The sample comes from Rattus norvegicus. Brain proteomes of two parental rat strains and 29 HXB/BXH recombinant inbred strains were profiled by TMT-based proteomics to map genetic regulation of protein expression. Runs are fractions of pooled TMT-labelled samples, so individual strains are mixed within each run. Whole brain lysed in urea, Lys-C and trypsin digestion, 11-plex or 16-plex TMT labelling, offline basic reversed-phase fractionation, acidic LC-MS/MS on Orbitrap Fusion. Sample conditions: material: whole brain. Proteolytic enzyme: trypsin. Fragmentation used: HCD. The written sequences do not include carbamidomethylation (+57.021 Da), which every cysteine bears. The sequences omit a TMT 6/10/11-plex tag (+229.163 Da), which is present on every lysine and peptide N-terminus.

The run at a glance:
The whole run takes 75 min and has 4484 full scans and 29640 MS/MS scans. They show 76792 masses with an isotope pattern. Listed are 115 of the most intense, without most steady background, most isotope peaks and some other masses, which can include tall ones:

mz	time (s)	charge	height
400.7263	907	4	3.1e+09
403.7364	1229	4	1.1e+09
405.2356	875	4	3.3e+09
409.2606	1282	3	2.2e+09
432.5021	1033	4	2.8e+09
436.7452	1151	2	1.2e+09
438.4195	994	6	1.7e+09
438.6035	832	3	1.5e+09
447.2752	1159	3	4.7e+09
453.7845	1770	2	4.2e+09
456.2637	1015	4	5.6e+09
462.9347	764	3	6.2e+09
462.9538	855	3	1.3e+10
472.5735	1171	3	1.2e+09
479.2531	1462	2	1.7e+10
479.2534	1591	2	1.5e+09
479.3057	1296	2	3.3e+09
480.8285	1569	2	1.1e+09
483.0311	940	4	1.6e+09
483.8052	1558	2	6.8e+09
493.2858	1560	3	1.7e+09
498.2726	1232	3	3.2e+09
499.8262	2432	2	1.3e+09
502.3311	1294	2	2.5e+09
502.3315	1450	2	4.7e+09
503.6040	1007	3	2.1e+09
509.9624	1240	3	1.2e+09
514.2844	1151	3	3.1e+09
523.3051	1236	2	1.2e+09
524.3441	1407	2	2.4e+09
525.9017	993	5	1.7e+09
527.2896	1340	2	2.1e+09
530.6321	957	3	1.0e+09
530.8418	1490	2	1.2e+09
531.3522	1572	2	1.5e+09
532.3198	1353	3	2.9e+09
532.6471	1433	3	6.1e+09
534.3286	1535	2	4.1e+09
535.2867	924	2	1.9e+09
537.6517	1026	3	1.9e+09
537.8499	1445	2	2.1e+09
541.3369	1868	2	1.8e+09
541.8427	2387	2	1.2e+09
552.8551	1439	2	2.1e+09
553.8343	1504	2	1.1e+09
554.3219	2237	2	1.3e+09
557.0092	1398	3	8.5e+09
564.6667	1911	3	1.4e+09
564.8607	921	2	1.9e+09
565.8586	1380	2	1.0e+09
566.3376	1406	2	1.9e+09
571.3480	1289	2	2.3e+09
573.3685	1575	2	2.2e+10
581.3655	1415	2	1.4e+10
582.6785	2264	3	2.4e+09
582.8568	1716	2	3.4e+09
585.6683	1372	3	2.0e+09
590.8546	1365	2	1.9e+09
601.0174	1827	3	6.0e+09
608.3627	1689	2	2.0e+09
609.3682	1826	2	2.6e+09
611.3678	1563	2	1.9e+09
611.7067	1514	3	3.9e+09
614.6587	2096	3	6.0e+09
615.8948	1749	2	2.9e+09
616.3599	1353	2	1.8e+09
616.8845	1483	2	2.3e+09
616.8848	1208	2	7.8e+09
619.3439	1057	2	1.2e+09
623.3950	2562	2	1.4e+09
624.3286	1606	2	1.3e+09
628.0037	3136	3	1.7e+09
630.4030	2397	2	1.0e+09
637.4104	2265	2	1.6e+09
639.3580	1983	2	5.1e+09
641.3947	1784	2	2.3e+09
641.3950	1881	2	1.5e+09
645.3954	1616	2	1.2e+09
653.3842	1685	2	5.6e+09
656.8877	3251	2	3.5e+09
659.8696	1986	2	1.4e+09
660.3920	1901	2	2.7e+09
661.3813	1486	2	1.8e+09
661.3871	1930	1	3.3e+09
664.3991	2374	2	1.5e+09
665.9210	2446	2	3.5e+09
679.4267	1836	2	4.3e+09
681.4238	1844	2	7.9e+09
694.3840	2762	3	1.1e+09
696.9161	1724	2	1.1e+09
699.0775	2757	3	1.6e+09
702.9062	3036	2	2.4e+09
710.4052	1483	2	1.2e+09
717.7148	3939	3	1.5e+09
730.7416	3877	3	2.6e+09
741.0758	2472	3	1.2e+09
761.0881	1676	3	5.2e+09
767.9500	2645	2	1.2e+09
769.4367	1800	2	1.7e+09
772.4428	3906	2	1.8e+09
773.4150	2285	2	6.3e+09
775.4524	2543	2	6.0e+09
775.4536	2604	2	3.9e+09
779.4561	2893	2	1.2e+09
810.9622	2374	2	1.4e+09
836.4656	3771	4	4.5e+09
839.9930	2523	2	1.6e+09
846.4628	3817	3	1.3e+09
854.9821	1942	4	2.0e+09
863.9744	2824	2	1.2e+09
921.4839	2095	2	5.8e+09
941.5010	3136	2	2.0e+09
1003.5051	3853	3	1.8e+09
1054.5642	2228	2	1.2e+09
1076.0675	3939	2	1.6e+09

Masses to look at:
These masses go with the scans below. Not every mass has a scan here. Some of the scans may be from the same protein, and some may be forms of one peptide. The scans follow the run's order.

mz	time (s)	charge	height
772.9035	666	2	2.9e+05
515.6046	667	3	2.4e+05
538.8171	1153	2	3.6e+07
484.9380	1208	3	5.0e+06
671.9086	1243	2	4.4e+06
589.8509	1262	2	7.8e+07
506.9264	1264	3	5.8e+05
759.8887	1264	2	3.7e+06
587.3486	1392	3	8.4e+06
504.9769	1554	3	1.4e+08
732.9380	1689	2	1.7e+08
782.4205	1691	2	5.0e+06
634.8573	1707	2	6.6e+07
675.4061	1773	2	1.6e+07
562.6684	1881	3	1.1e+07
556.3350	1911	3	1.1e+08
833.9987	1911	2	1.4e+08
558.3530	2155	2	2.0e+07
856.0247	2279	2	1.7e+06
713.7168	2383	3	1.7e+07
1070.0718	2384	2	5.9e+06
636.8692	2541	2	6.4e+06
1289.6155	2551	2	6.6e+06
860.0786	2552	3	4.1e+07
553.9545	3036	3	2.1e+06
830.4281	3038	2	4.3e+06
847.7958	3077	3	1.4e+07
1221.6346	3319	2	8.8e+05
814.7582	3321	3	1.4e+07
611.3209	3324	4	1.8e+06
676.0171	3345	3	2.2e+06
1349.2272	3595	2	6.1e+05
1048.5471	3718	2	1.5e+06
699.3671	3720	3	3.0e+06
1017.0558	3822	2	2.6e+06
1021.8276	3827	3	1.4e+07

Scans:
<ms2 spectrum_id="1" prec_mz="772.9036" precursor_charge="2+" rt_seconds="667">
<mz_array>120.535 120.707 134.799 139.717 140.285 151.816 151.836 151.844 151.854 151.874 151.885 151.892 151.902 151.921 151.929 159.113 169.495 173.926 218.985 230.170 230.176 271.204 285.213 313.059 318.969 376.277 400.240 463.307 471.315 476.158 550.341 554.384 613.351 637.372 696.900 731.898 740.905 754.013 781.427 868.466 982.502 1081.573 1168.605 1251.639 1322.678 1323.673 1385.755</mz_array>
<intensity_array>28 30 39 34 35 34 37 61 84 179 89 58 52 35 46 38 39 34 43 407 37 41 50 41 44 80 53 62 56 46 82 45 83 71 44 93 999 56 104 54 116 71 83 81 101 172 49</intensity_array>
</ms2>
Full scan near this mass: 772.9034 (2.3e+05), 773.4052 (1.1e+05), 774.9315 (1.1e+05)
Peak identities: 376.277 [y1 +K] | 463.307 [y2 +S] | 550.341 [y3 +S] | 637.372 [y4 +S] | 781.427 [y6 +GS] | 868.466 [y7 +S] | 982.502 [y8 +N] | 1081.573 [y9 +V] | 1168.605 [y10 +S] | 400.240 [b2-CH4SO] | 613.351 [b4-CH4SO] | 740.905 [p-CH4SO 2+] | 230.170 [intact tag]
Proposed peptide: M(ox)SVNSGSSSSK (0.99)
Source protein: Cohesin subunit SA (Stag1, A0A8I6ADB5)

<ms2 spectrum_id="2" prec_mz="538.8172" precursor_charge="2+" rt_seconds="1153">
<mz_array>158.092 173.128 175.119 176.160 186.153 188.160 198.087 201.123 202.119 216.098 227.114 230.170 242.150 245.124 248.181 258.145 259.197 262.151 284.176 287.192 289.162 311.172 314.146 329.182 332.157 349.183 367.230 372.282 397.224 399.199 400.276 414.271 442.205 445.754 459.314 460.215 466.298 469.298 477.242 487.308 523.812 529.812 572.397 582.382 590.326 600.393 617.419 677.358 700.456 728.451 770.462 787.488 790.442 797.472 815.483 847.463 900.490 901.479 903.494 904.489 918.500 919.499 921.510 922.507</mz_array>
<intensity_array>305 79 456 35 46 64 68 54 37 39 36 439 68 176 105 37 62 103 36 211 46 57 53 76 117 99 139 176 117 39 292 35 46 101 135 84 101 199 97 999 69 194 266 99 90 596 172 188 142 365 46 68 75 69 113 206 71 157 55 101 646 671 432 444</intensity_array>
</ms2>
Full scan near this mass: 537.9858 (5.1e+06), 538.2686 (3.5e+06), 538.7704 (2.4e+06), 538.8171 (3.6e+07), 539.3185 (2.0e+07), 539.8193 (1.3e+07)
Peak identities: 175.119 [y1 +R] | 262.151 [y2 +S] | 349.183 [y3 +S] | 477.242 [y4 +Q] | 590.326 [y5 +L] | 677.358 [y6 +S] | 790.442 [y7 +L] | 287.192 [b1 +G] | 400.276 [b2 +L] | 487.308 [b3 +S] | 600.393 [b4 +L] | 728.451 [b5 +Q] | 815.483 [b6 +S] | 158.092 [y1-NH3] | 245.124 [y2-NH3] | 332.157 [y3-NH3] | 460.215 [y4-NH3] | 469.298 [b3-H2O] | 582.382 [b4-H2O] | 797.472 [b6-H2O] | 259.197 [a1] | 372.282 [a2] | 459.314 [a3] | 572.397 [a4] | 700.456 [a5] | 787.488 [a6] | 529.812 [p-H2O 2+] | 173.128 [int. LS-CO] | 198.087 [int. QS-H2O] | 201.123 [int. LS] | 216.098 [int. QS] | 242.150 [int. LQ] | 311.172 [int. SLQ-H2O] | 329.182 [int. SLQ] | 230.170 [intact tag]
Proposed peptide: GLSLQSSR (0.99)
Source protein: Fasciculation and elongation protein zeta-1 (Fez1, P97577)

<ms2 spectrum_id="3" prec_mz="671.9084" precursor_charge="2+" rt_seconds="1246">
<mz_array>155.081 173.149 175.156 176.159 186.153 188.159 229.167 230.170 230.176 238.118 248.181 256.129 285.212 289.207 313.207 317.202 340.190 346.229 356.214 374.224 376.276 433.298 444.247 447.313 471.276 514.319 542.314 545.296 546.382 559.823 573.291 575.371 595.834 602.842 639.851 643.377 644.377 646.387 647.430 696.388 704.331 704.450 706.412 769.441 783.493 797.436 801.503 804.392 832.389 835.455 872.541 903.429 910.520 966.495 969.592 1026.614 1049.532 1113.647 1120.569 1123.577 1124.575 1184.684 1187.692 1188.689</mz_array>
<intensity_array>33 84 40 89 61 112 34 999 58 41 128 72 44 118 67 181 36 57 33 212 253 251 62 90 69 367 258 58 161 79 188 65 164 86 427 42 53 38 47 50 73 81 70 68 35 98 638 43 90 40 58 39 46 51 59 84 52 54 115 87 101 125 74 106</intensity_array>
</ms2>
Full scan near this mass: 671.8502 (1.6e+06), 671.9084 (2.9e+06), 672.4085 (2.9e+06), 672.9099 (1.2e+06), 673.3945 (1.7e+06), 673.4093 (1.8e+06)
Peak identities: 376.276 [y1 +K] | 433.298 [y2 +G] | 546.382 [y3 +L] | 647.430 [y4 +T] | 704.450 [y5 +G] | 801.503 [y6 +P] | 872.541 [y7 +A] | 969.592 [y8 +P] | 1026.614 [y9 +G] | 317.202 [b1 +S] | 374.224 [b2 +G] | 471.276 [b3 +P] | 542.314 [b4 +A] | 696.388 [b6 +PG] | 797.436 [b7 +T] | 910.520 [b8 +L] | 783.493 [y6-H2O] | 356.214 [b2-H2O] | 289.207 [a1] | 346.229 [a2] | 514.319 [a4] | 769.441 [a7] | 238.118 [int. PGT-H2O] | 256.129 [int. PGT] | 230.170 [intact tag]
Proposed peptide: SGPAPGTLGK (0.99)
Source protein: Death-inducer obliterator 1 (Dido1, A0A8I5ZXE0)

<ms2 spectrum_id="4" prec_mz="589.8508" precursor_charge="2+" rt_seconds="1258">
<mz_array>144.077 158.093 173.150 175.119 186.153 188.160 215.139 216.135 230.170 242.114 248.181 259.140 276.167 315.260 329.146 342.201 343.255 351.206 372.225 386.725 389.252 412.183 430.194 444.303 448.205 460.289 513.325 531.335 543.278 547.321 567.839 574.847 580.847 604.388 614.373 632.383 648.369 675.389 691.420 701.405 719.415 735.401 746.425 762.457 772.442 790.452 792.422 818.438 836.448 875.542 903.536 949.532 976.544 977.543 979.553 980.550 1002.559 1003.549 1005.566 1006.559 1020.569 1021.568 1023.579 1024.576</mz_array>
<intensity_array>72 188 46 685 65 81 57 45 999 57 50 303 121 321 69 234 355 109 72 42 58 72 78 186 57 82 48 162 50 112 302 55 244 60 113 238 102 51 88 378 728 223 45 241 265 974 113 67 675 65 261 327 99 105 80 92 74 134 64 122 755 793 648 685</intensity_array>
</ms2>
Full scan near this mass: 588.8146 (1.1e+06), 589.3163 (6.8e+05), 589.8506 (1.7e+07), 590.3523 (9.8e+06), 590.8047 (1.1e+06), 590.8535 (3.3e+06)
Peak identities: 175.119 [y1 +R] | 276.167 [y2 +T] | 389.252 [y3 +I] | 460.289 [y4 +A] | 547.321 [y5 +S] | 648.369 [y6 +T] | 735.401 [y7 +S] | 836.448 [y8 +T] | 343.255 [b1 +L] | 444.303 [b2 +T] | 531.335 [b3 +S] | 632.383 [b4 +T] | 719.415 [b5 +S] | 790.452 [b6 +A] | 903.536 [b7 +I] | 158.093 [y1-NH3] | 259.140 [y2-NH3] | 372.225 [y3-NH3] | 818.438 [y8-H2O] | 513.325 [b3-H2O] | 614.373 [b4-H2O] | 701.405 [b5-H2O] | 772.442 [b6-H2O] | 315.260 [a1] | 604.388 [a4] | 691.420 [a5] | 762.457 [a6] | 875.542 [a7] | 580.847 [p-H2O 2+] | 215.139 [int. IT] | 230.170 [intact tag]
Proposed peptide: LTSTSAITR (0.99)
Source protein: Phosphofurin acidic cluster sorting protein 1 (Pacs1, O88588)

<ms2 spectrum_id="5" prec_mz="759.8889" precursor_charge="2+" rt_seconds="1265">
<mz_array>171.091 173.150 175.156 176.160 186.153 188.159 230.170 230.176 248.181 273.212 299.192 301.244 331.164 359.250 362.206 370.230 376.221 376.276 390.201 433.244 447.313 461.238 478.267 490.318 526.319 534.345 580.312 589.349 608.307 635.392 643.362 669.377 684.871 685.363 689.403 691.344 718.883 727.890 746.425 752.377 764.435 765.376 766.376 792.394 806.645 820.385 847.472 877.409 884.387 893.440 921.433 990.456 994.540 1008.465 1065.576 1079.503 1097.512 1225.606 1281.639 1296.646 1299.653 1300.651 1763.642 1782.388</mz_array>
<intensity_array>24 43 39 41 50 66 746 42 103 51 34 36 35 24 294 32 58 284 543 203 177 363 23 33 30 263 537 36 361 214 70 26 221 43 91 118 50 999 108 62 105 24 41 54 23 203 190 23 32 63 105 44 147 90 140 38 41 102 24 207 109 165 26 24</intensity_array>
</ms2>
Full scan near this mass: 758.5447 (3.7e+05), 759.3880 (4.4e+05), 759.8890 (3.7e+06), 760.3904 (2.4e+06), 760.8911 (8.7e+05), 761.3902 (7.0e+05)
Peak identities: 376.276 [y1 +K] | 447.313 [y2 +A] | 534.345 [y3 +S] | 635.392 [y4 +T] | 764.435 [y5 +E] | 390.201 [b1 +C] | 461.238 [b2 +A] | 608.307 [b3 +F] | 884.387 [b5 +M(ox)E] | 359.250 [y1-NH3] | 746.425 [y5-H2O] | 847.472 [y6-CH4SO] | 994.540 [y7-CH4SO] | 1065.576 [y8-CH4SO] | 691.344 [b4-CH4SO] | 820.385 [b5-CH4SO] | 921.433 [b6-CH4SO] | 1008.465 [b7-CH4SO] | 1079.503 [b8-CH4SO] | 362.206 [a1] | 433.244 [a2] | 580.312 [a3] | 727.890 [p-CH4SO 2+] | 230.170 [intact tag]
Proposed peptide: CAFM(ox)ETSAK (0.99)
Source protein: DIRAS family GTPase 2 (Diras2, A0A8I5ZKR8)

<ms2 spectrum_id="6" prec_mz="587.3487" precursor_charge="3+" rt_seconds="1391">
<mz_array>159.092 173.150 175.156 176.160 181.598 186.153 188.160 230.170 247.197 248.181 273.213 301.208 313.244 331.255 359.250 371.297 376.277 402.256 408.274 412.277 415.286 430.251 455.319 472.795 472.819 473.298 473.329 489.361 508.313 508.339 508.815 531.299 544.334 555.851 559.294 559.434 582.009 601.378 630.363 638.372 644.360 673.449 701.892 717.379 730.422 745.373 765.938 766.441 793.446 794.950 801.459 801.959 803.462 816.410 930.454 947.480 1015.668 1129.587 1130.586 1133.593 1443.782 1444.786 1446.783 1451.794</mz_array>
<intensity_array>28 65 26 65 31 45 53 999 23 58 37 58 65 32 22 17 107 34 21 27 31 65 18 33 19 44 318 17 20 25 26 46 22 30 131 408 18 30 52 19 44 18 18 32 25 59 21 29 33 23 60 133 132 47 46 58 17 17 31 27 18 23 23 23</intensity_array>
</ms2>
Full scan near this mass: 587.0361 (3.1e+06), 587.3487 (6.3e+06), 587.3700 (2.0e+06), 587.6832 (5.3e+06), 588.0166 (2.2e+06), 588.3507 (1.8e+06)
Peak identities: 376.277 [y1 +K] | 473.329 [y2 +P] | 472.819 [y4 2+ +NK] | 1015.668 [y5 +A] | 508.339 [y5 2+] | 601.378 [y6 2+ +W] | 730.422 [y8 2+ +EE] | 301.208 [b1 +A] | 430.251 [b2 +E] | 559.294 [b3 +E] | 745.373 [b4 +W] | 816.410 [b5 +A] | 930.454 [b6 +N] | 644.360 [b7 2+ +K] | 359.250 [y1-NH3] | 455.319 [y2-H2O] | 273.213 [a1] | 402.256 [a2] | 531.299 [a3] | 717.379 [a4] | 159.092 [Imm-W] | 230.170 [intact tag]
Proposed peptide: AEEWANKPK (0.99)
Source protein: Probable E3 ubiquitin-protein ligase IRF2BPL (Irf2bpl, Q5EIC4)

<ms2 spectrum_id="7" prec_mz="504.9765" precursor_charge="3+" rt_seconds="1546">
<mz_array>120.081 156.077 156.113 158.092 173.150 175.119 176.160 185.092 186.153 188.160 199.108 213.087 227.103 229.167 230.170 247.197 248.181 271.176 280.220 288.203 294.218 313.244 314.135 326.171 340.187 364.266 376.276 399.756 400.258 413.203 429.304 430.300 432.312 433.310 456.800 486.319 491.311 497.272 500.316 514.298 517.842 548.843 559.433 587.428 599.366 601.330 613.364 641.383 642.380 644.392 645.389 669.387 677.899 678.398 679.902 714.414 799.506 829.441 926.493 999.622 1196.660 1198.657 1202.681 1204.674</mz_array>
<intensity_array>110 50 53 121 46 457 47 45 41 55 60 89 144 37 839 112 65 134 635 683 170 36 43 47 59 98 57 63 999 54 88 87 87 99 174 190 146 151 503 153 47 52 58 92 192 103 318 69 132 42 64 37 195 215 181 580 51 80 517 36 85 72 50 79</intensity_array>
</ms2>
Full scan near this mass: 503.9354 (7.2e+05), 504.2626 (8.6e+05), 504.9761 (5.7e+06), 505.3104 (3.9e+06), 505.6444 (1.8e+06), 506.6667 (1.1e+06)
Peak identities: 175.119 [y1 +R] | 288.203 [y2 +L] | 514.298 [y4 +PE] | 601.330 [y5 +S] | 714.414 [y6 +L] | 829.441 [y7 +D] | 926.493 [y8 +P] | 587.428 [b1 +K] | 294.218 [b1 2+] | 799.506 [b3 +PD] | 400.258 [b3 2+] | 456.800 [b4 2+ +L] | 999.622 [b5 +S] | 500.316 [b5 2+] | 548.843 [b6 2+ +P] | 613.364 [b7 2+ +E] | 158.092 [y1-NH3] | 271.176 [y2-NH3] | 497.272 [y4-NH3] | 491.311 [b5-H2O 2+] | 559.433 [a1] | 185.092 [int. SP] | 199.108 [int. PE-CO] | 213.087 [int. PD] | 227.103 [int. PE] | 314.135 [int. SPE] | 326.171 [int. PDL] | 340.187 [int. PEL] | 413.203 [int. PDLS] | 230.170 [intact tag]
Proposed peptide: KPDLSPELR (0.99)
Source protein: Alpha-1-acid glycoprotein (Orm1, P02764)

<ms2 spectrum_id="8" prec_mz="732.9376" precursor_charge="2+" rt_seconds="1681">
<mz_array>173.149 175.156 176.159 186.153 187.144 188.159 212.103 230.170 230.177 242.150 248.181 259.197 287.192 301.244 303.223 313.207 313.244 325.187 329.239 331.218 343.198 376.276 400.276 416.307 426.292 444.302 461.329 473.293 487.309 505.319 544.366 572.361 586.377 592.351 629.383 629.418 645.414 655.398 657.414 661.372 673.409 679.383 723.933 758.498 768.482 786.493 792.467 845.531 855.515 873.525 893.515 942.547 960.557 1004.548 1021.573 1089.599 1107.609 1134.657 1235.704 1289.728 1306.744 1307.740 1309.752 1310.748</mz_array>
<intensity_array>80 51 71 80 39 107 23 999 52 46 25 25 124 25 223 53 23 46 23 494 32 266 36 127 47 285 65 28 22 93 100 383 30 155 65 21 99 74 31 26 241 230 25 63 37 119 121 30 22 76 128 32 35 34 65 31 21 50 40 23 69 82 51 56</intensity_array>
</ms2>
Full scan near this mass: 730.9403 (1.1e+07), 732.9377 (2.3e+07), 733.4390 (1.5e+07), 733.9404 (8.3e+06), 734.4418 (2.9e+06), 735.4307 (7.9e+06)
Peak identities: 376.276 [y1 +K] | 505.319 [y2 +E] | 592.351 [y3 +S] | 679.383 [y4 +S] | 792.467 [y5 +L] | 893.515 [y6 +T] | 1021.573 [y7 +Q] | 1134.657 [y8 +L] | 331.218 [b1 +T] | 444.302 [b2 +L] | 572.361 [b3 +Q] | 673.409 [b4 +T] | 786.493 [b5 +L] | 873.525 [b6 +S] | 960.557 [b7 +S] | 1089.599 [b8 +E] | 487.309 [y2-H2O] | 661.372 [y4-H2O] | 1004.548 [y7-NH3] | 426.292 [b2-H2O] | 655.398 [b4-H2O] | 768.482 [b5-H2O] | 855.515 [b6-H2O] | 942.547 [b7-H2O] | 303.223 [a1] | 416.307 [a2] | 544.366 [a3] | 645.414 [a4] | 758.498 [a5] | 845.531 [a6] | 723.933 [p-H2O 2+] | 242.150 [int. LQ] | 325.187 [int. LQT-H2O] | 343.198 [int. LQT] | 230.170 [intact tag]
Proposed peptide: TLQTLSSEK (0.99)
Source protein: Serine/threonine-protein kinase DCLK1 (Dclk1, A0A8I5ZWQ8)

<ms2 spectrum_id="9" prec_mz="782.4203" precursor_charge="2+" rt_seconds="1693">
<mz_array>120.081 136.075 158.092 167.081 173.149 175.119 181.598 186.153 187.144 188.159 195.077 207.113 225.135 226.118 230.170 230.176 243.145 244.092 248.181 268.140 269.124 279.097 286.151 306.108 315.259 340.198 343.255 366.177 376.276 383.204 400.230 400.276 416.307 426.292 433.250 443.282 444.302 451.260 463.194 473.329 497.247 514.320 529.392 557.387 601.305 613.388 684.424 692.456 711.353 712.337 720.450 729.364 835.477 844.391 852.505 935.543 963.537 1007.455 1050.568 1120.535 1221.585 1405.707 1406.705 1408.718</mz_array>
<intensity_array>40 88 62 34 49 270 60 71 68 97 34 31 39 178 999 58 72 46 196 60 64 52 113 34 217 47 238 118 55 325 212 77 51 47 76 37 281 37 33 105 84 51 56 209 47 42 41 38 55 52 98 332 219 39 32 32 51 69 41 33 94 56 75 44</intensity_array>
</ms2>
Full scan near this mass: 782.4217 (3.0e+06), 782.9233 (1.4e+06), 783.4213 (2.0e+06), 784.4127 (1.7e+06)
Peak identities: 175.119 [y1 +R] | 400.230 [y3 +PQ] | 601.305 [y5 +SN] | 729.364 [y6 +Q] | 844.391 [y7 +D] | 1007.455 [y8 +Y] | 1120.535 [y9 +L] | 1221.585 [y10 +T] | 343.255 [b1 +L] | 444.302 [b2 +T] | 557.387 [b3 +L] | 720.450 [b4 +Y] | 835.477 [b5 +D] | 963.537 [b6 +Q] | 1050.568 [b7 +S] | 158.092 [y1-NH3] | 286.151 [y2-NH3] | 383.204 [y3-NH3] | 497.247 [y4-NH3] | 711.353 [y6-H2O] | 712.337 [y6-NH3] | 426.292 [b2-H2O] | 315.259 [a1] | 416.307 [a2] | 529.392 [a3] | 692.456 [a4] | 935.543 [a6] | 226.118 [int. PQ] | 244.092 [int. DQ] | 279.097 [int. YD] | 136.075 [Imm-Y] | 230.170 [intact tag]
Proposed peptide: LTLYDQSNPQR (0.99)
Source protein: Endothelin receptor type B (Ednrb, P21451)

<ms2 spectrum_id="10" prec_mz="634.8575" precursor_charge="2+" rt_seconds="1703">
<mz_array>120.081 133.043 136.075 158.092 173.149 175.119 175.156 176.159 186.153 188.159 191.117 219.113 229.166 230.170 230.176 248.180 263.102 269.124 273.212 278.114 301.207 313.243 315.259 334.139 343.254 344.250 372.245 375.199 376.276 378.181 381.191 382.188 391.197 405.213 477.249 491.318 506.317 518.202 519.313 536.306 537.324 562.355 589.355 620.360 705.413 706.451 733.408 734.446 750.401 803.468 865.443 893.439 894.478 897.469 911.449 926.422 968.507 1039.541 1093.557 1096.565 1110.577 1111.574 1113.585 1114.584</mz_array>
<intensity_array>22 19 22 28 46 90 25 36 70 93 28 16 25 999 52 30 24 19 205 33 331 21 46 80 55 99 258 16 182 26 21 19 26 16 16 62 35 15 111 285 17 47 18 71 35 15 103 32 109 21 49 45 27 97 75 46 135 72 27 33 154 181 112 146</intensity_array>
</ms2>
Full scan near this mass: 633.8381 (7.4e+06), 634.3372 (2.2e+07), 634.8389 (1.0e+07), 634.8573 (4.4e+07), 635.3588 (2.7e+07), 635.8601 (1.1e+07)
Peak identities: 376.276 [y1 +K] | 536.306 [y2 +C] | 750.401 [y4 +DV] | 897.469 [y5 +F] | 968.507 [y6 +A] | 301.207 [b1 +A] | 372.245 [b2 +A] | 519.313 [b3 +F] | 733.408 [b5 +DV] | 893.439 [b6 +C] | 273.212 [a1] | 344.250 [a2] | 491.318 [a3] | 705.413 [a5] | 865.443 [a6] | 334.139 [int. AFD] | 120.081 [Imm-F] | 133.043 [Imm-C(cam)] | 230.170 [intact tag]
Proposed peptide: AAFDVCK (0.95)
Source protein: Neuronal pentraxin receptor (Nptxr, O35764)

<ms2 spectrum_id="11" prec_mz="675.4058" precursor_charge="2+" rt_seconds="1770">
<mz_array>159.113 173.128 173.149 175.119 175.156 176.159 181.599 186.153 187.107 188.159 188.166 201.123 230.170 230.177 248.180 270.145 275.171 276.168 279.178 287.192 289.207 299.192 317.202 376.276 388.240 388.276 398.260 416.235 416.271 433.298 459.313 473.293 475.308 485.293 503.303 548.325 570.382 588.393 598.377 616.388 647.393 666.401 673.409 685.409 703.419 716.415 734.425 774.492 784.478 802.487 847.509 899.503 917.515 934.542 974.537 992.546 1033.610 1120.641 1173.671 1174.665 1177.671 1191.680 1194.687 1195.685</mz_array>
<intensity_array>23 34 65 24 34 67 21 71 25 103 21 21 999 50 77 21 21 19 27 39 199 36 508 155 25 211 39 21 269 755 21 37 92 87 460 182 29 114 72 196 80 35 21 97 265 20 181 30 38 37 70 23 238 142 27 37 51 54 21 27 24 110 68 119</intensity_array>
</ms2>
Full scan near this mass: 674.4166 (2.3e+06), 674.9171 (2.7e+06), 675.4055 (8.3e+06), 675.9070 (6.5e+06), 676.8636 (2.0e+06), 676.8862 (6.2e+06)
Peak identities: 376.276 [y1 +K] | 433.298 [y2 +G] | 548.325 [y3 +D] | 647.393 [y4 +V] | 734.425 [y5 +S] | 847.509 [y6 +L] | 934.542 [y7 +S] | 1033.610 [y8 +V] | 317.202 [b1 +S] | 416.271 [b2 +V] | 503.303 [b3 +S] | 616.388 [b4 +L] | 703.419 [b5 +S] | 802.487 [b6 +V] | 917.515 [b7 +D] | 974.537 [b8 +G] | 716.415 [y5-H2O] | 398.260 [b2-H2O] | 485.293 [b3-H2O] | 598.377 [b4-H2O] | 685.409 [b5-H2O] | 784.478 [b6-H2O] | 899.503 [b7-H2O] | 289.207 [a1] | 388.276 [a2] | 475.308 [a3] | 588.393 [a4] | 774.492 [a6] | 666.401 [p-H2O 2+] | 159.113 [int. VS-CO] | 173.128 [int. SL-CO] | 187.107 [int. VS] | 201.123 [int. SL] | 230.170 [intact tag]
Proposed peptide: SVSLSVDGK (0.99)
Source protein: a variant or close relative of DIRAS family GTPase 2 (Diras2, A0A8I5ZKR8)

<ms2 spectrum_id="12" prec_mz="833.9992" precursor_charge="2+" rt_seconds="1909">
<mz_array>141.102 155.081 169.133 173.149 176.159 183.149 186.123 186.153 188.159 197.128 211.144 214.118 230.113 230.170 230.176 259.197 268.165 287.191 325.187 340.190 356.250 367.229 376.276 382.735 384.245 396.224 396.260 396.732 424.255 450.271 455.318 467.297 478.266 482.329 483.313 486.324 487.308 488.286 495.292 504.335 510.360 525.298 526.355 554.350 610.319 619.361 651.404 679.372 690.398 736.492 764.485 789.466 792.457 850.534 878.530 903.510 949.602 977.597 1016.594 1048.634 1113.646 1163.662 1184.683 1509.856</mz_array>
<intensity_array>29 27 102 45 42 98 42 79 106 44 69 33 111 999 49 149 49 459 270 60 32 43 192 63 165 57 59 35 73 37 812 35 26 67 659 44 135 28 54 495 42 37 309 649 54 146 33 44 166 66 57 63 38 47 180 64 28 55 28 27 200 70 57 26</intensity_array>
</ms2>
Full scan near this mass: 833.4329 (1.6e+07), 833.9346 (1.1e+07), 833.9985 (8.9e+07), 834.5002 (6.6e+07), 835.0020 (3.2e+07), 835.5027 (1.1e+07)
Peak identities: 376.276 [y1 +K] | 504.335 [y2 +Q] | 619.361 [y3 +D] | 690.398 [y4 +A] | 789.466 [y5 +V] | 903.510 [y6 +N] | 1016.594 [y7 +L] | 1113.646 [y8 +P] | 1184.683 [y9 +A] | 287.191 [b1 +G] | 384.245 [b2 +P] | 483.313 [b3 +V] | 554.350 [b4 +A] | 651.404 [b5 +P] | 764.485 [b6 +L] | 878.530 [b7 +N] | 977.597 [b8 +V] | 1048.634 [b9 +A] | 1163.662 [b10 +D] | 486.324 [y2-H2O] | 487.308 [y2-NH3] | 259.197 [a1] | 356.250 [a2] | 455.318 [a3] | 526.355 [a4] | 736.492 [a6] | 850.534 [a7] | 949.602 [a8] | 169.133 [int. PV-CO] | 183.149 [int. PL-CO] | 186.123 [int. NV-CO] | 197.128 [int. PV] | 211.144 [int. PL] | 214.118 [int. NV] | 268.165 [int. PVA] | 325.187 [int. PLN] | 396.224 [int. APLN] | 424.255 [int. PLNV] | 495.292 [int. PLNVA] | 610.319 [int. PLNVAD] | 230.170 [intact tag]
Proposed peptide: GPVAPLNVADQK (0.99)
Source protein: Solute carrier family 12 member 2 (Slc12a2, E9PTX9)

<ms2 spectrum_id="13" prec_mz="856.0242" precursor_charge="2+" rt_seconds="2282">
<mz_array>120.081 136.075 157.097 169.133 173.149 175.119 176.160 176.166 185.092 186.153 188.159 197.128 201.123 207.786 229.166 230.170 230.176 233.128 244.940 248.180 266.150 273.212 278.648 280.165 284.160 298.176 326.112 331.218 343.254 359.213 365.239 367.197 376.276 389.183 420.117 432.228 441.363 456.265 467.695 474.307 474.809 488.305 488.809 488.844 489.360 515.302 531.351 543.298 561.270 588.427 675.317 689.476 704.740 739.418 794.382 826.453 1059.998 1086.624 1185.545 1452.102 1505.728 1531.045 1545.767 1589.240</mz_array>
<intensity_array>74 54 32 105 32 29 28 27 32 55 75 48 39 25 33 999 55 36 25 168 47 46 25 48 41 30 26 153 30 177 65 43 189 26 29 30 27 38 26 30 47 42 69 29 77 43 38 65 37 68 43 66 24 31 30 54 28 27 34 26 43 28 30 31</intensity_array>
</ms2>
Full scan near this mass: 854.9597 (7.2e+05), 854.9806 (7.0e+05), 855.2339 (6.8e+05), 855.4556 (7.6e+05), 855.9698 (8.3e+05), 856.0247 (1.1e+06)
Peak identities: 376.276 [y1 +K] | 489.360 [y2 +L] | 588.427 [y3 +V] | 689.476 [y4 +T] | 359.213 [b1 +E] | 456.265 [b2 +P] | 543.298 [b3 +S] | 739.418 [b5 +PV] | 826.453 [b6 +S] | 331.218 [a1] | 515.302 [a3] | 266.150 [int. SPV-H2O] | 280.165 [int. PVT-H2O] | 284.160 [int. SPV] | 298.176 [int. PVT] | 230.170 [intact tag]
Proposed peptide: EPSPVSPVTVLK (0.99)
Source protein: Neuronal acetylcholine receptor subunit alpha-4 (Chrna4, P09483)

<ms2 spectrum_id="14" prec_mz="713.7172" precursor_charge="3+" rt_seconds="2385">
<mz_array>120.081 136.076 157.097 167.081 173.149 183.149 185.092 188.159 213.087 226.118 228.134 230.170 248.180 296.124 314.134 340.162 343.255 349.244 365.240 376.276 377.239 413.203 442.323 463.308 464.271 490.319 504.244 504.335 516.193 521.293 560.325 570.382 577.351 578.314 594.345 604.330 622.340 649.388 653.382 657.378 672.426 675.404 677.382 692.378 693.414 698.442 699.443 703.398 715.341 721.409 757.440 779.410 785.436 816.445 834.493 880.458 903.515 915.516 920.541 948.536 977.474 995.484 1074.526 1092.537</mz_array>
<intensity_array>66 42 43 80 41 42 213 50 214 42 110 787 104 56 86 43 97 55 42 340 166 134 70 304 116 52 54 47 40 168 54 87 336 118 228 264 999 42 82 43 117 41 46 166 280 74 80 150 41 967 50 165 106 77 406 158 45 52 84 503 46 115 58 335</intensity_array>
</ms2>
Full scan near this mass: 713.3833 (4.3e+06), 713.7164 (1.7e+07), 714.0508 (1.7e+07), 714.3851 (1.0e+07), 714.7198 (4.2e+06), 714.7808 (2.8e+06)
Peak identities: 376.276 [y1 +K] | 463.308 [y2 +S] | 577.351 [y3 +N] | 692.378 [y4 +D] | 779.410 [y5 +S] | 880.458 [y6 +T] | 995.484 [y7 +D] | 1092.537 [y8 +P] | 377.239 [b1 +F] | 464.271 [b2 +S] | 521.293 [b3 +G] | 622.340 [b4 +T] | 721.409 [b5 +V] | 834.493 [b6 +L] | 948.536 [b7 +N] | 560.325 [y3-NH3] | 977.474 [y7-H2O] | 1074.526 [y8-H2O] | 604.330 [b4-H2O] | 703.398 [b5-H2O] | 349.244 [a1] | 594.345 [a4] | 693.414 [a5] | 920.541 [a7] | 185.092 [int. PD-CO] | 213.087 [int. PD] | 228.134 [int. LN] | 296.124 [int. PDT-H2O] | 314.134 [int. PDT] | 413.203 [int. VPDT] | 516.193 [int. PDTSD] | 120.081 [Imm-F] | 230.170 [intact tag]
Proposed peptide: FSGTVLNVPDTSDNSK (0.99)
Source protein: Serine/threonine-protein kinase MRCK beta (Cdc42bpb, Q7TT49)

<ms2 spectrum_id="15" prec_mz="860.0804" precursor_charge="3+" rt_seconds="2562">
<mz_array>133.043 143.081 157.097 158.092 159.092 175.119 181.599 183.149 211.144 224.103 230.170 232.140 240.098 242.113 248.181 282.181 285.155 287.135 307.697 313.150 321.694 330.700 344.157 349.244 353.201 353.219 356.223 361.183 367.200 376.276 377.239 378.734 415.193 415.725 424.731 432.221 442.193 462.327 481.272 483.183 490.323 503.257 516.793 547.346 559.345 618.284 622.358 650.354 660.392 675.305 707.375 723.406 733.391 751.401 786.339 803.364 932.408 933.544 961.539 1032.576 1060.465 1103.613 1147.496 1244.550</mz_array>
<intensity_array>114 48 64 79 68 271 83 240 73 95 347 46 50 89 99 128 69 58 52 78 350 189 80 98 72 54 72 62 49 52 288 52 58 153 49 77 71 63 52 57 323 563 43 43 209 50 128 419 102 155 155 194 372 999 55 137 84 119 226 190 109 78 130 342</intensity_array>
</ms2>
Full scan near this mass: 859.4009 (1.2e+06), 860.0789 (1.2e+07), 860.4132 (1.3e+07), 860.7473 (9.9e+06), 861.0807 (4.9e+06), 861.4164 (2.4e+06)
Peak identities: 175.119 [y1 +R] | 361.183 [y3 +GE] | 432.221 [y4 +A] | 503.257 [y5 +A] | 618.284 [y6 +D] | 675.305 [y7 +G] | 803.364 [y8 +Q] | 932.408 [y9 +E] | 1060.465 [y11 +GA] | 1147.496 [y12 +S] | 1244.550 [y13 +P] | 377.239 [b1 +F] | 490.323 [b2 +L] | 650.354 [b3 +C] | 751.401 [b4 +T] | 961.539 [b6 +PL] | 1032.576 [b7 +A] | 1103.613 [b8 +A] | 158.092 [y1-NH3] | 287.135 [y2-NH3] | 344.157 [y3-NH3] | 415.193 [y4-NH3] | 786.339 [y8-NH3] | 733.391 [b4-H2O] | 349.244 [a1] | 462.327 [a2] | 622.358 [a3] | 723.406 [a4] | 933.544 [a6] | 143.081 [int. AA] | 183.149 [int. PL-CO] | 211.144 [int. PL] | 224.103 [int. PSG-H2O] | 242.113 [int. PSG] | 282.181 [int. PLA] | 313.150 [int. PSGA] | 353.219 [int. PLAA] | 442.193 [int. PSGAE] | 133.043 [Imm-C(cam)] | 230.170 [intact tag]
Proposed peptide: FLCTPLAAACPSGAEQGDAAGER (0.99)
Source protein: Neuronal pentraxin receptor (Nptxr, O35764)

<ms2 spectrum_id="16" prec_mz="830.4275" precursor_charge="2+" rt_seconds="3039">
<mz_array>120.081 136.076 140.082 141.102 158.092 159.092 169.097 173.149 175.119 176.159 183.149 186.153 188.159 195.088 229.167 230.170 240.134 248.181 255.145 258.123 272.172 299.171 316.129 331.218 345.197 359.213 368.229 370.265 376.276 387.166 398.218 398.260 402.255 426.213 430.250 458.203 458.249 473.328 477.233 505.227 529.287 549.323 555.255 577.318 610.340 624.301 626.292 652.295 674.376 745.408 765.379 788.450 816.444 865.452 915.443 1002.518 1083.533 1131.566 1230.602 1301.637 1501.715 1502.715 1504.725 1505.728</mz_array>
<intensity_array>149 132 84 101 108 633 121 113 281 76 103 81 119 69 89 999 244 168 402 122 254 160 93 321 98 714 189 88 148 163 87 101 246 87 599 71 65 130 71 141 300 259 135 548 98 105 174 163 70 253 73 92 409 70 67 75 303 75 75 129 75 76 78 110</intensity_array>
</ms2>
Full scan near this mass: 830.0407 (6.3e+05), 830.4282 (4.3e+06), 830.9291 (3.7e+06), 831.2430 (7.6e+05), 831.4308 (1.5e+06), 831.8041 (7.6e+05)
Peak identities: 175.119 [y1 +R] | 272.172 [y2 +P] | 458.249 [y3 +W] | 529.287 [y4 +A] | 915.443 [y7 +AWE] | 1083.533 [y9 +PA] | 1230.602 [y10 +F] | 1301.637 [y11 +A] | 359.213 [b1 +E] | 430.250 [b2 +A] | 577.318 [b3 +F] | 674.376 [b4 +P] | 745.408 [b5 +A] | 816.444 [b6 +A] | 1002.518 [b7 +W] | 1131.566 [b8 +E] | 158.092 [y1-NH3] | 255.145 [y2-NH3] | 331.218 [a1] | 402.255 [a2] | 549.323 [a3] | 788.450 [a6] | 141.102 [int. PA-CO] | 169.097 [int. PA] | 240.134 [int. PAA] | 258.123 [int. AW] | 316.129 [int. WE] | 387.166 [int. AWE] | 426.213 [int. PAAW] | 458.203 [int. AAWE] | 555.255 [int. PAAWE] | 626.292 [int. PAAWEA] | 120.081 [Imm-F] | 159.092 [Imm-W] | 230.170 [intact tag]
Proposed peptide: EAFPAAWEAWPR (0.99)
Source protein: SH2 domain containing 5 (Sh2d5, A0A096MJD8)

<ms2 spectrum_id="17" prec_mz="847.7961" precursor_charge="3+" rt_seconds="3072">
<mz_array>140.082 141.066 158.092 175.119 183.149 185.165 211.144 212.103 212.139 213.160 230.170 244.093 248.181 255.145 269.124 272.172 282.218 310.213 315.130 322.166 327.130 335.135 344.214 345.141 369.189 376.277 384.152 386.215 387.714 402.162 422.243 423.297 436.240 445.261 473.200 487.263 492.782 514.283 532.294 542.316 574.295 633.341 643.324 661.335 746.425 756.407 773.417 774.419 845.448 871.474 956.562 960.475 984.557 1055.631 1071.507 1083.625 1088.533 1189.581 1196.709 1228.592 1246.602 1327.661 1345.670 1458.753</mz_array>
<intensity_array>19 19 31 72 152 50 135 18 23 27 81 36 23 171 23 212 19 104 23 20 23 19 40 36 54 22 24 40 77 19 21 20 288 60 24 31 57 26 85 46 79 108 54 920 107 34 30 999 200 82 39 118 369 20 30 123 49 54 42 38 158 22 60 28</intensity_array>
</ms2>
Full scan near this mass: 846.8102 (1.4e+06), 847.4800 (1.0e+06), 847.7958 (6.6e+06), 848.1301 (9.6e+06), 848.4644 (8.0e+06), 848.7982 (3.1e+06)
Peak identities: 175.119 [y1 +R] | 272.172 [y2 +P] | 386.215 [y3 +N] | 487.263 [y4 +T] | 574.295 [y5 +S] | 845.448 [y8 +AIS] | 960.475 [y9 +D] | 1088.533 [y10 +Q] | 1189.581 [y11 +T] | 1246.602 [y12 +G] | 1345.670 [y13 +V] | 1458.753 [y14 +L] | 344.214 [b1 +N] | 445.261 [b2 +T] | 532.294 [b3 +S] | 661.335 [b4 +E] | 774.419 [b5 +I] | 871.474 [b6 +P] | 984.557 [b7 +L] | 1083.625 [b8 +V] | 1196.709 [b9 +L] | 158.092 [y1-NH3] | 255.145 [y2-NH3] | 369.189 [y3-NH3] | 1071.507 [y10-NH3] | 1228.592 [y12-H2O] | 1327.661 [y13-H2O] | 514.283 [b3-H2O] | 643.324 [b4-H2O] | 756.407 [b5-H2O] | 633.341 [a4] | 746.425 [a5] | 956.562 [a7] | 1055.631 [a8] | 183.149 [int. IP-CO] | 185.165 [int. LV-CO] | 211.144 [int. IP] | 212.103 [int. NP] | 213.160 [int. LV] | 244.093 [int. QD] | 310.213 [int. PLV] | 315.130 [int. QDA] | 327.130 [int. TQD-H2O] | 345.141 [int. TQD] | 402.162 [int. GTQD] | 423.297 [int. IPLV] | 230.170 [intact tag]
Proposed peptide: NTSEIPLVLVGTQDAISSTNPR (0.50); or NTSEIPLVLVGTQDIASSTNPR (0.35); or NTSEIPLVLVGTQDASISTNPR (0.15)
The order of two neighbouring residues is in doubt.
Source protein: ArfGAP with GTPase domain, ankyrin repeat and PH domain 1 (Agap1, A0A8I6AWZ3), if the peptide is right

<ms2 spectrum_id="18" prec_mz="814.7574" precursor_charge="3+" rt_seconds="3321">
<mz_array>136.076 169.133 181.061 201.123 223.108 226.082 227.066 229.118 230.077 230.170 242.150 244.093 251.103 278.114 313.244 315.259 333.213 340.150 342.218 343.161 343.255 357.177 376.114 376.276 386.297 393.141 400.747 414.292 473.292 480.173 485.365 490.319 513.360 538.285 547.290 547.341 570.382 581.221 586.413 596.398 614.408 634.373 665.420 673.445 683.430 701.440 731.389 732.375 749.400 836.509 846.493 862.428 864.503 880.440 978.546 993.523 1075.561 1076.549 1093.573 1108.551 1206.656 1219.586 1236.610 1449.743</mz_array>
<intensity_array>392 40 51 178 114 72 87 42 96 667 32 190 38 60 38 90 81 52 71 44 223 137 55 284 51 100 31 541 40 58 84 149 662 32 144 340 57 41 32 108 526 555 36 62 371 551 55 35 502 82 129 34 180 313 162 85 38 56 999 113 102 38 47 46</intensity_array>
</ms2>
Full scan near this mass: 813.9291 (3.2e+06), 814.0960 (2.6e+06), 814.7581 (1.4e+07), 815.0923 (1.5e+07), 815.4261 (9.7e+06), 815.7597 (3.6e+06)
Peak identities: 376.276 [y1 +K] | 490.319 [y2 +N] | 547.341 [y3 +G] | 634.373 [y4 +S] | 749.400 [y5 +D] | 880.440 [y6 +M] | 993.523 [y7 +L] | 1108.551 [y8 +D] | 1236.610 [y9 +Q] | 343.255 [b1 +L] | 414.292 [b2 +A] | 513.360 [b3 +V] | 614.408 [b4 +T] | 701.440 [b5 +S] | 864.503 [b6 +Y] | 978.546 [b7 +N] | 1093.573 [b8 +D] | 1206.656 [b9 +I] | 1449.743 [b11 +QD] | 473.292 [y2-NH3] | 731.389 [y5-H2O] | 732.375 [y5-NH3] | 862.428 [y6-H2O] | 1219.586 [y9-NH3] | 596.398 [b4-H2O] | 683.430 [b5-H2O] | 846.493 [b6-H2O] | 1075.561 [b8-H2O] | 1076.549 [b8-NH3] | 315.259 [a1] | 386.297 [a2] | 485.365 [a3] | 586.413 [a4] | 673.445 [a5] | 836.509 [a6] | 201.123 [int. VT] | 223.108 [int. SY-CO] | 229.118 [int. DI] | 230.077 [int. ND] | 242.150 [int. IQ] | 244.093 [int. QD] | 251.103 [int. SY] | 278.114 [int. YN] | 343.161 [int. NDI] | 357.177 [int. DIQ] | 393.141 [int. YND] | 480.173 [int. SYND] | 136.076 [Imm-Y] | 230.170 [intact tag]
Proposed peptide: LAVTSYNDIQDLMDSGNK (0.99)
Source protein: Kinesin-like protein KIF1A (Kif1a, F1M4A4)

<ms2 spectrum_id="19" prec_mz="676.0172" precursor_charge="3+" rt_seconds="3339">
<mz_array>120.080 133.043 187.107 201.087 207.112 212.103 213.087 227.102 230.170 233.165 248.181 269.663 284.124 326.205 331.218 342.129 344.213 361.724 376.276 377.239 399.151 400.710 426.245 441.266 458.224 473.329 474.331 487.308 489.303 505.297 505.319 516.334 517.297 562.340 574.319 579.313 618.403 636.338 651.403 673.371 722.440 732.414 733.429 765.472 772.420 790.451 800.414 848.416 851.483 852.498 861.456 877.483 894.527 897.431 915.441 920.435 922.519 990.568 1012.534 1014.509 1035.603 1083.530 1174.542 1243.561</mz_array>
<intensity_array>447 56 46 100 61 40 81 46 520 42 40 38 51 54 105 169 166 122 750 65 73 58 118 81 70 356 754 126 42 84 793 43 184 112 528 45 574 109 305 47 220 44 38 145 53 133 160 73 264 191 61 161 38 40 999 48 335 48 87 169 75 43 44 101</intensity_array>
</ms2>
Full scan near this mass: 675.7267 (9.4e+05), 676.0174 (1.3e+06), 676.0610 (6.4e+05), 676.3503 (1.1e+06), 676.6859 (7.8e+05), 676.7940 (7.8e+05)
Peak identities: 376.276 [y1 +K] | 505.319 [y2 +E] | 618.403 [y3 +L] | 765.472 [y4 +F] | 852.498 [y5 +S] | 1012.534 [y6 +C] | 848.416 [y12 2+] | 331.218 [b1 +T] | 517.297 [b2 +W] | 574.319 [b3 +G] | 800.414 [b5 +PE] | 915.441 [b6 +D] | 1014.509 [b7 +V] | 1174.542 [b8 +C] | 487.308 [y2-H2O] | 897.431 [b6-H2O] | 1243.561 [b9-H2O] | 489.303 [a2] | 772.420 [a5] | 227.102 [int. PE] | 284.124 [int. GPE] | 342.129 [int. PED] | 399.151 [int. GPED] | 120.080 [Imm-F] | 133.043 [Imm-C(cam)] | 230.170 [intact tag]
Proposed peptide: TWGPEDVCSFLEK (0.99)
Source protein: Deoxynucleoside triphosphate triphosphohydrolase SAMHD1 (Samhd1, D3Z898)
Probably co-isolated: NPPLAEALLSGDLEK [z=3] - 441.266 [b2] | 651.403 [b4] | 722.440 [b5] | 733.429 [y4] | 790.451 [y5] | 851.483 [b6] | 877.483 [y6] | 922.519 [b7] | 990.568 [y7] | 1035.603 [b8]

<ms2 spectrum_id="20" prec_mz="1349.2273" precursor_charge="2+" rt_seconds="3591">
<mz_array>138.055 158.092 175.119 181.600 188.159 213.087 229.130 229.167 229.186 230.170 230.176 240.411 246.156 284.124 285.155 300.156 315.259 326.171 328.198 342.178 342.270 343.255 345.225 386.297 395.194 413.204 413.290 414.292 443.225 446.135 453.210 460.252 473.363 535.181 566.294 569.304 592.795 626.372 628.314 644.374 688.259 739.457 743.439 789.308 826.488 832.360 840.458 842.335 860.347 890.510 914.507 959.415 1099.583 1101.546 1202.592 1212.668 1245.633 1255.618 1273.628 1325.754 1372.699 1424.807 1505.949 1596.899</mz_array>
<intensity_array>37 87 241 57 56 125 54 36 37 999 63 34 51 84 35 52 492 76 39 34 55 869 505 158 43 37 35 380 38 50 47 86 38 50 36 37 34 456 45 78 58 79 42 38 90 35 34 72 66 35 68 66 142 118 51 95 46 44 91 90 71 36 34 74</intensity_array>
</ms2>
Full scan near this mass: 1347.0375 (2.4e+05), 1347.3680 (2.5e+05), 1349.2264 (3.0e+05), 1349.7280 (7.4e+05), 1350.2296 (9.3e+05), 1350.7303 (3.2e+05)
Peak identities: 175.119 [y1 +R] | 246.156 [y2 +A] | 345.225 [y3 +V] | 460.252 [y4 +D] | 644.374 [y6 +AL] | 743.439 [y7 +V] | 914.507 [y9 +GN] | 1099.583 [y11 +GQ] | 1212.668 [y12 +L] | 1325.754 [y13 +I] | 1596.899 [y16 +TAV] | 343.255 [b1 +L] | 414.292 [b2 +A] | 626.372 [b4 +PD] | 739.457 [b5 +L] | 826.488 [b6 +S] | 1101.546 [b8 +CD] | 1202.592 [b9 +T] | 1273.628 [b10 +A] | 1372.699 [b11 +V] | 158.092 [y1-NH3] | 229.130 [y2-NH3] | 328.198 [y3-NH3] | 443.225 [y4-NH3] | 840.458 [y8-NH3] | 1255.618 [b10-H2O] | 315.259 [a1] | 386.297 [a2] | 1245.633 [a10] | 213.087 [int. PD] | 284.124 [int. APD] | 285.155 [int. NVA] | 300.156 [int. ALD] | 326.171 [int. PDL] | 342.178 [int. GNVA] | 413.204 [int. PDLS] | 688.259 [int. PDLSCD] | 230.170 [intact tag]
Proposed peptide: LAPDLSCDTAVILGQGNVALDVAR (0.99)
Source protein: NADPH:adrenodoxin oxidoreductase, mitochondrial (Fdxr, P56522)

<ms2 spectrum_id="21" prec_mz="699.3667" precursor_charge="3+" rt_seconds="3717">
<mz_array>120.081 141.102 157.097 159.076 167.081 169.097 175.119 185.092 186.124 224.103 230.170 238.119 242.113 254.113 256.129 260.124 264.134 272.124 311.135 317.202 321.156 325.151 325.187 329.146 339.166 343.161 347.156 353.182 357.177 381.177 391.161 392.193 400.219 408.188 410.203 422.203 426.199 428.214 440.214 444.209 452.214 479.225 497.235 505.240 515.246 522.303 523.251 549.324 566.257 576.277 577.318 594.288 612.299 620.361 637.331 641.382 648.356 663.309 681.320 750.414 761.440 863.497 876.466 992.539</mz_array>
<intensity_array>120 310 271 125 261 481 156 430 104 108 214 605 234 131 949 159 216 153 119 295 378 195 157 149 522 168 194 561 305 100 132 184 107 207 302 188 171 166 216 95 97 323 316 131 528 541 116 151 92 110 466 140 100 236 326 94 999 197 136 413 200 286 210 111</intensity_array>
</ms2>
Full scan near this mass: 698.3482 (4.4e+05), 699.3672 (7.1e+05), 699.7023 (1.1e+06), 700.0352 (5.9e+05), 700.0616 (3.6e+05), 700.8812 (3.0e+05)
Peak identities: 175.119 [y1 +R] | 522.303 [y4 +FLS] | 637.331 [y5 +D] | 750.414 [y6 +L] | 863.497 [y7 +L] | 992.539 [y8 +E] | 317.202 [b1 +S] | 577.318 [b3 +PY] | 648.356 [b4 +A] | 761.440 [b5 +I] | 876.466 [b6 +D] | 549.324 [a3] | 620.361 [a4] | 339.166 [int. NEL-H2O] | 343.161 [int. IDN] | 357.177 [int. NEL] | 120.081 [Imm-F] | 230.170 [intact tag]
Proposed peptide: SPYAIDNNELLDFLSR (0.99)
Source protein: Multiple C2 and transmembrane domain-containing protein 1 (Mctp1, D4ABL6)

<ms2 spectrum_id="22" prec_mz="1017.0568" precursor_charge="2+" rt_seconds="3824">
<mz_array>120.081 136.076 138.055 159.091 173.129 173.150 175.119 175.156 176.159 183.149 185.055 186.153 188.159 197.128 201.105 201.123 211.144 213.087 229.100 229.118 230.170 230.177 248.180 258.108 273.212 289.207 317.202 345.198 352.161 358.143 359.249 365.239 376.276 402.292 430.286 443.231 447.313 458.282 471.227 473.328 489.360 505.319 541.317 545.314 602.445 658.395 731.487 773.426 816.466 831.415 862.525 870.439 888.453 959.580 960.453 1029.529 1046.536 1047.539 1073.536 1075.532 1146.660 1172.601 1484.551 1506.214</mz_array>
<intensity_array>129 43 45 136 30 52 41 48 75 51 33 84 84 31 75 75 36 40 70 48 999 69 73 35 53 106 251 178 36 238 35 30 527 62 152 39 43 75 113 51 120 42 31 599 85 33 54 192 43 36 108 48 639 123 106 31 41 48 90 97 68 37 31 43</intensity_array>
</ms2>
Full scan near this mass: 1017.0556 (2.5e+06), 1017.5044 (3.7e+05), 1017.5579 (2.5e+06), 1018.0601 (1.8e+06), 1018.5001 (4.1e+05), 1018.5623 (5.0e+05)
Peak identities: 376.276 [y1 +K] | 489.360 [y2 +I] | 602.445 [y3 +L] | 731.487 [y4 +E] | 862.525 [y5 +M] | 959.580 [y6 +P] | 317.202 [b1 +S] | 430.286 [b2 +L] | 545.314 [b3 +D] | 658.395 [b4 +L] | 773.426 [b5 +D] | 888.453 [b6 +D] | 359.249 [y1-NH3] | 870.439 [b6-H2O] | 289.207 [a1] | 402.292 [a2] | 201.105 [int. PM-CO] | 201.123 [int. LD-CO] | 229.100 [int. PM] | 229.118 [int. LD] | 358.143 [int. PME] | 471.227 [int. PMEL] | 159.091 [Imm-W] | 230.170 [intact tag]
Proposed peptide: SLDLDDWPMELIK (0.99)
Source protein: ArfGAP with GTPase domain, ankyrin repeat and PH domain 1 (Agap1, A0A8I6AWZ3)

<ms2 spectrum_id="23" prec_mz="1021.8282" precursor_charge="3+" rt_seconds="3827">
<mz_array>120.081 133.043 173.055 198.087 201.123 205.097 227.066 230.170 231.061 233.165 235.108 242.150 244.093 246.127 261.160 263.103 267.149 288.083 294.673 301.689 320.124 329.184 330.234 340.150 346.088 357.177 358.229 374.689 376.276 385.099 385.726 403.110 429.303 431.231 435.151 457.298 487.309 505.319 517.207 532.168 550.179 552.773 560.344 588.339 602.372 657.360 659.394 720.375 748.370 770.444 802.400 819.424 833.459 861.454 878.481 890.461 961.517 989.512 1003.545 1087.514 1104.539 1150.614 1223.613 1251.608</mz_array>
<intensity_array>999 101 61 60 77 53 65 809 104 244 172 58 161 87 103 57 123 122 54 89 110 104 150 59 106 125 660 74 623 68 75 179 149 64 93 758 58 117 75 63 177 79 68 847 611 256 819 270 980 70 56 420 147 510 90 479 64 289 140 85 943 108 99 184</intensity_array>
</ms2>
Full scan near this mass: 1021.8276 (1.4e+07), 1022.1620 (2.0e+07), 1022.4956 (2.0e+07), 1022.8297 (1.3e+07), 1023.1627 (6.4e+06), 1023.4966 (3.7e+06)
Peak identities: 376.276 [y1 +K] | 505.319 [y2 +E] | 602.372 [y3 +P] | 301.689 [y3 2+] | 659.394 [y4 +G] | 819.424 [y5 +C] | 890.461 [y6 +A] | 1003.545 [y7 +I] | 1150.614 [y8 +F] | 358.229 [b1 +Q] | 457.298 [b2 +V] | 588.339 [b3 +M] | 748.370 [b4 +C] | 861.454 [b5 +L] | 989.512 [b6 +Q] | 1104.539 [b7 +D] | 1251.608 [b8 +F] | 487.309 [y2-H2O] | 802.400 [y5-NH3] | 1087.514 [b7-NH3] | 330.234 [a1] | 429.303 [a2] | 560.344 [a3] | 720.375 [a4] | 833.459 [a5] | 961.517 [a6] | 1223.613 [a8] | 173.055 [int. GD] | 205.097 [int. FG] | 231.061 [int. DD] | 233.165 [int. IF-CO] | 235.108 [int. DF-CO] | 242.150 [int. LQ] | 244.093 [int. QD] | 261.160 [int. IF] | 263.103 [int. DF] | 288.083 [int. GDD] | 320.124 [int. FGD] | 346.088 [int. DDD] | 357.177 [int. LQD] | 403.110 [int. GDDD] | 435.151 [int. FGDD] | 517.207 [int. CLQD] | 120.081 [Imm-F] | 133.043 [Imm-C(cam)] | 230.170 [intact tag]
Proposed peptide: QVMCLQDFFGDDDIFIACGPEK (0.99)
Source protein: Serine/threonine-protein kinase DCLK1 (Dclk1, A0A8I5ZWQ8)

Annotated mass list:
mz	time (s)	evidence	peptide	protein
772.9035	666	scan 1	M(ox)SVNSGSSSSK	Stag1
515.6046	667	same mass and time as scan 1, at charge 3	M(ox)SVNSGSSSSK	Stag1
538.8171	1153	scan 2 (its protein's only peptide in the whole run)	GLSLQSSR	Fez1 (rests on one peptide)
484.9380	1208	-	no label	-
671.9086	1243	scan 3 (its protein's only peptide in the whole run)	SGPAPGTLGK	Dido1 (rests on one peptide)
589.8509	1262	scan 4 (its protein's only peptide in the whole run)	LTSTSAITR	Pacs1 (rests on one peptide)
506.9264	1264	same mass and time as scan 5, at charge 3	CAFM(ox)ETSAK	Diras2
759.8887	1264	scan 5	CAFM(ox)ETSAK	Diras2
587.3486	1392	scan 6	AEEWANKPK	Irf2bpl
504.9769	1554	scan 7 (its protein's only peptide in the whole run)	KPDLSPELR	Orm1 (rests on one peptide)
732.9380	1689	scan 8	TLQTLSSEK	Dclk1
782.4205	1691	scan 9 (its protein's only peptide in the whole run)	LTLYDQSNPQR	Ednrb (rests on one peptide)
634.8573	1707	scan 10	AAFDVCK	Nptxr
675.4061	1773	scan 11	SVSLSVDGK	a variant or close relative of Diras2
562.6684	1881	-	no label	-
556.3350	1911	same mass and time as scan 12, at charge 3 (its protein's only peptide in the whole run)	GPVAPLNVADQK	Slc12a2 (rests on one peptide)
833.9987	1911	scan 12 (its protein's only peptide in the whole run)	GPVAPLNVADQK	Slc12a2 (rests on one peptide)
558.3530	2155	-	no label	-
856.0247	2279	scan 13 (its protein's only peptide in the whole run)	EPSPVSPVTVLK	Chrna4 (rests on one peptide)
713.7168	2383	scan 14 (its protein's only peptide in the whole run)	FSGTVLNVPDTSDNSK	Cdc42bpb (rests on one peptide)
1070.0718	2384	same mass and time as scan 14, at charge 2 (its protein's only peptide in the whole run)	FSGTVLNVPDTSDNSK	Cdc42bpb (rests on one peptide)
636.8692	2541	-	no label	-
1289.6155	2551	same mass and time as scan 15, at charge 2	FLCTPLAAACPSGAEQGDAAGER	Nptxr
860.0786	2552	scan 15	FLCTPLAAACPSGAEQGDAAGER	Nptxr
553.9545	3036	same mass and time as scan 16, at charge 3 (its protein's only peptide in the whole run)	EAFPAAWEAWPR	Sh2d5 (rests on one peptide)
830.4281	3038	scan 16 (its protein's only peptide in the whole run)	EAFPAAWEAWPR	Sh2d5 (rests on one peptide)
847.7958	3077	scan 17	NTSEIPLVLVGTQDAISSTNPR (uncertain)	Agap1, if the peptide is right
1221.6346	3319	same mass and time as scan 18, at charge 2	LAVTSYNDIQDLMDSGNK	Kif1a
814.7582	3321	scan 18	LAVTSYNDIQDLMDSGNK	Kif1a
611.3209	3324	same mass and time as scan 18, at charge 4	LAVTSYNDIQDLMDSGNK	Kif1a
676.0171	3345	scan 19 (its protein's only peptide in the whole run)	TWGPEDVCSFLEK	Samhd1 (rests on one peptide)
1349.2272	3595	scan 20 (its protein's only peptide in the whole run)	LAPDLSCDTAVILGQGNVALDVAR	Fdxr (rests on one peptide)
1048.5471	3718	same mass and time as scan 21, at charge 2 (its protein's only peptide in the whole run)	SPYAIDNNELLDFLSR	Mctp1 (rests on one peptide)
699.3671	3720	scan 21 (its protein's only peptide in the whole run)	SPYAIDNNELLDFLSR	Mctp1 (rests on one peptide)
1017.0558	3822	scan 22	SLDLDDWPMELIK	Agap1
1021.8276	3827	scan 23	QVMCLQDFFGDDDIFIACGPEK	Dclk1

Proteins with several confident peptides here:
- Scans 5 and 11: 2 peptides of DIRAS family GTPase 2 (Diras2, A0A8I5ZKR8) or of its close relatives.
- Scans 8 and 23: 2 peptides of Serine/threonine-protein kinase DCLK1 (Dclk1, A0A8I5ZWQ8). These scans cover residues 46-54 and 241-262 of its 756 residues.
- Scans 10 and 15: 2 peptides of Neuronal pentraxin receptor (Nptxr, O35764). These scans cover residues 93-115 and 483-489 of its 494 residues.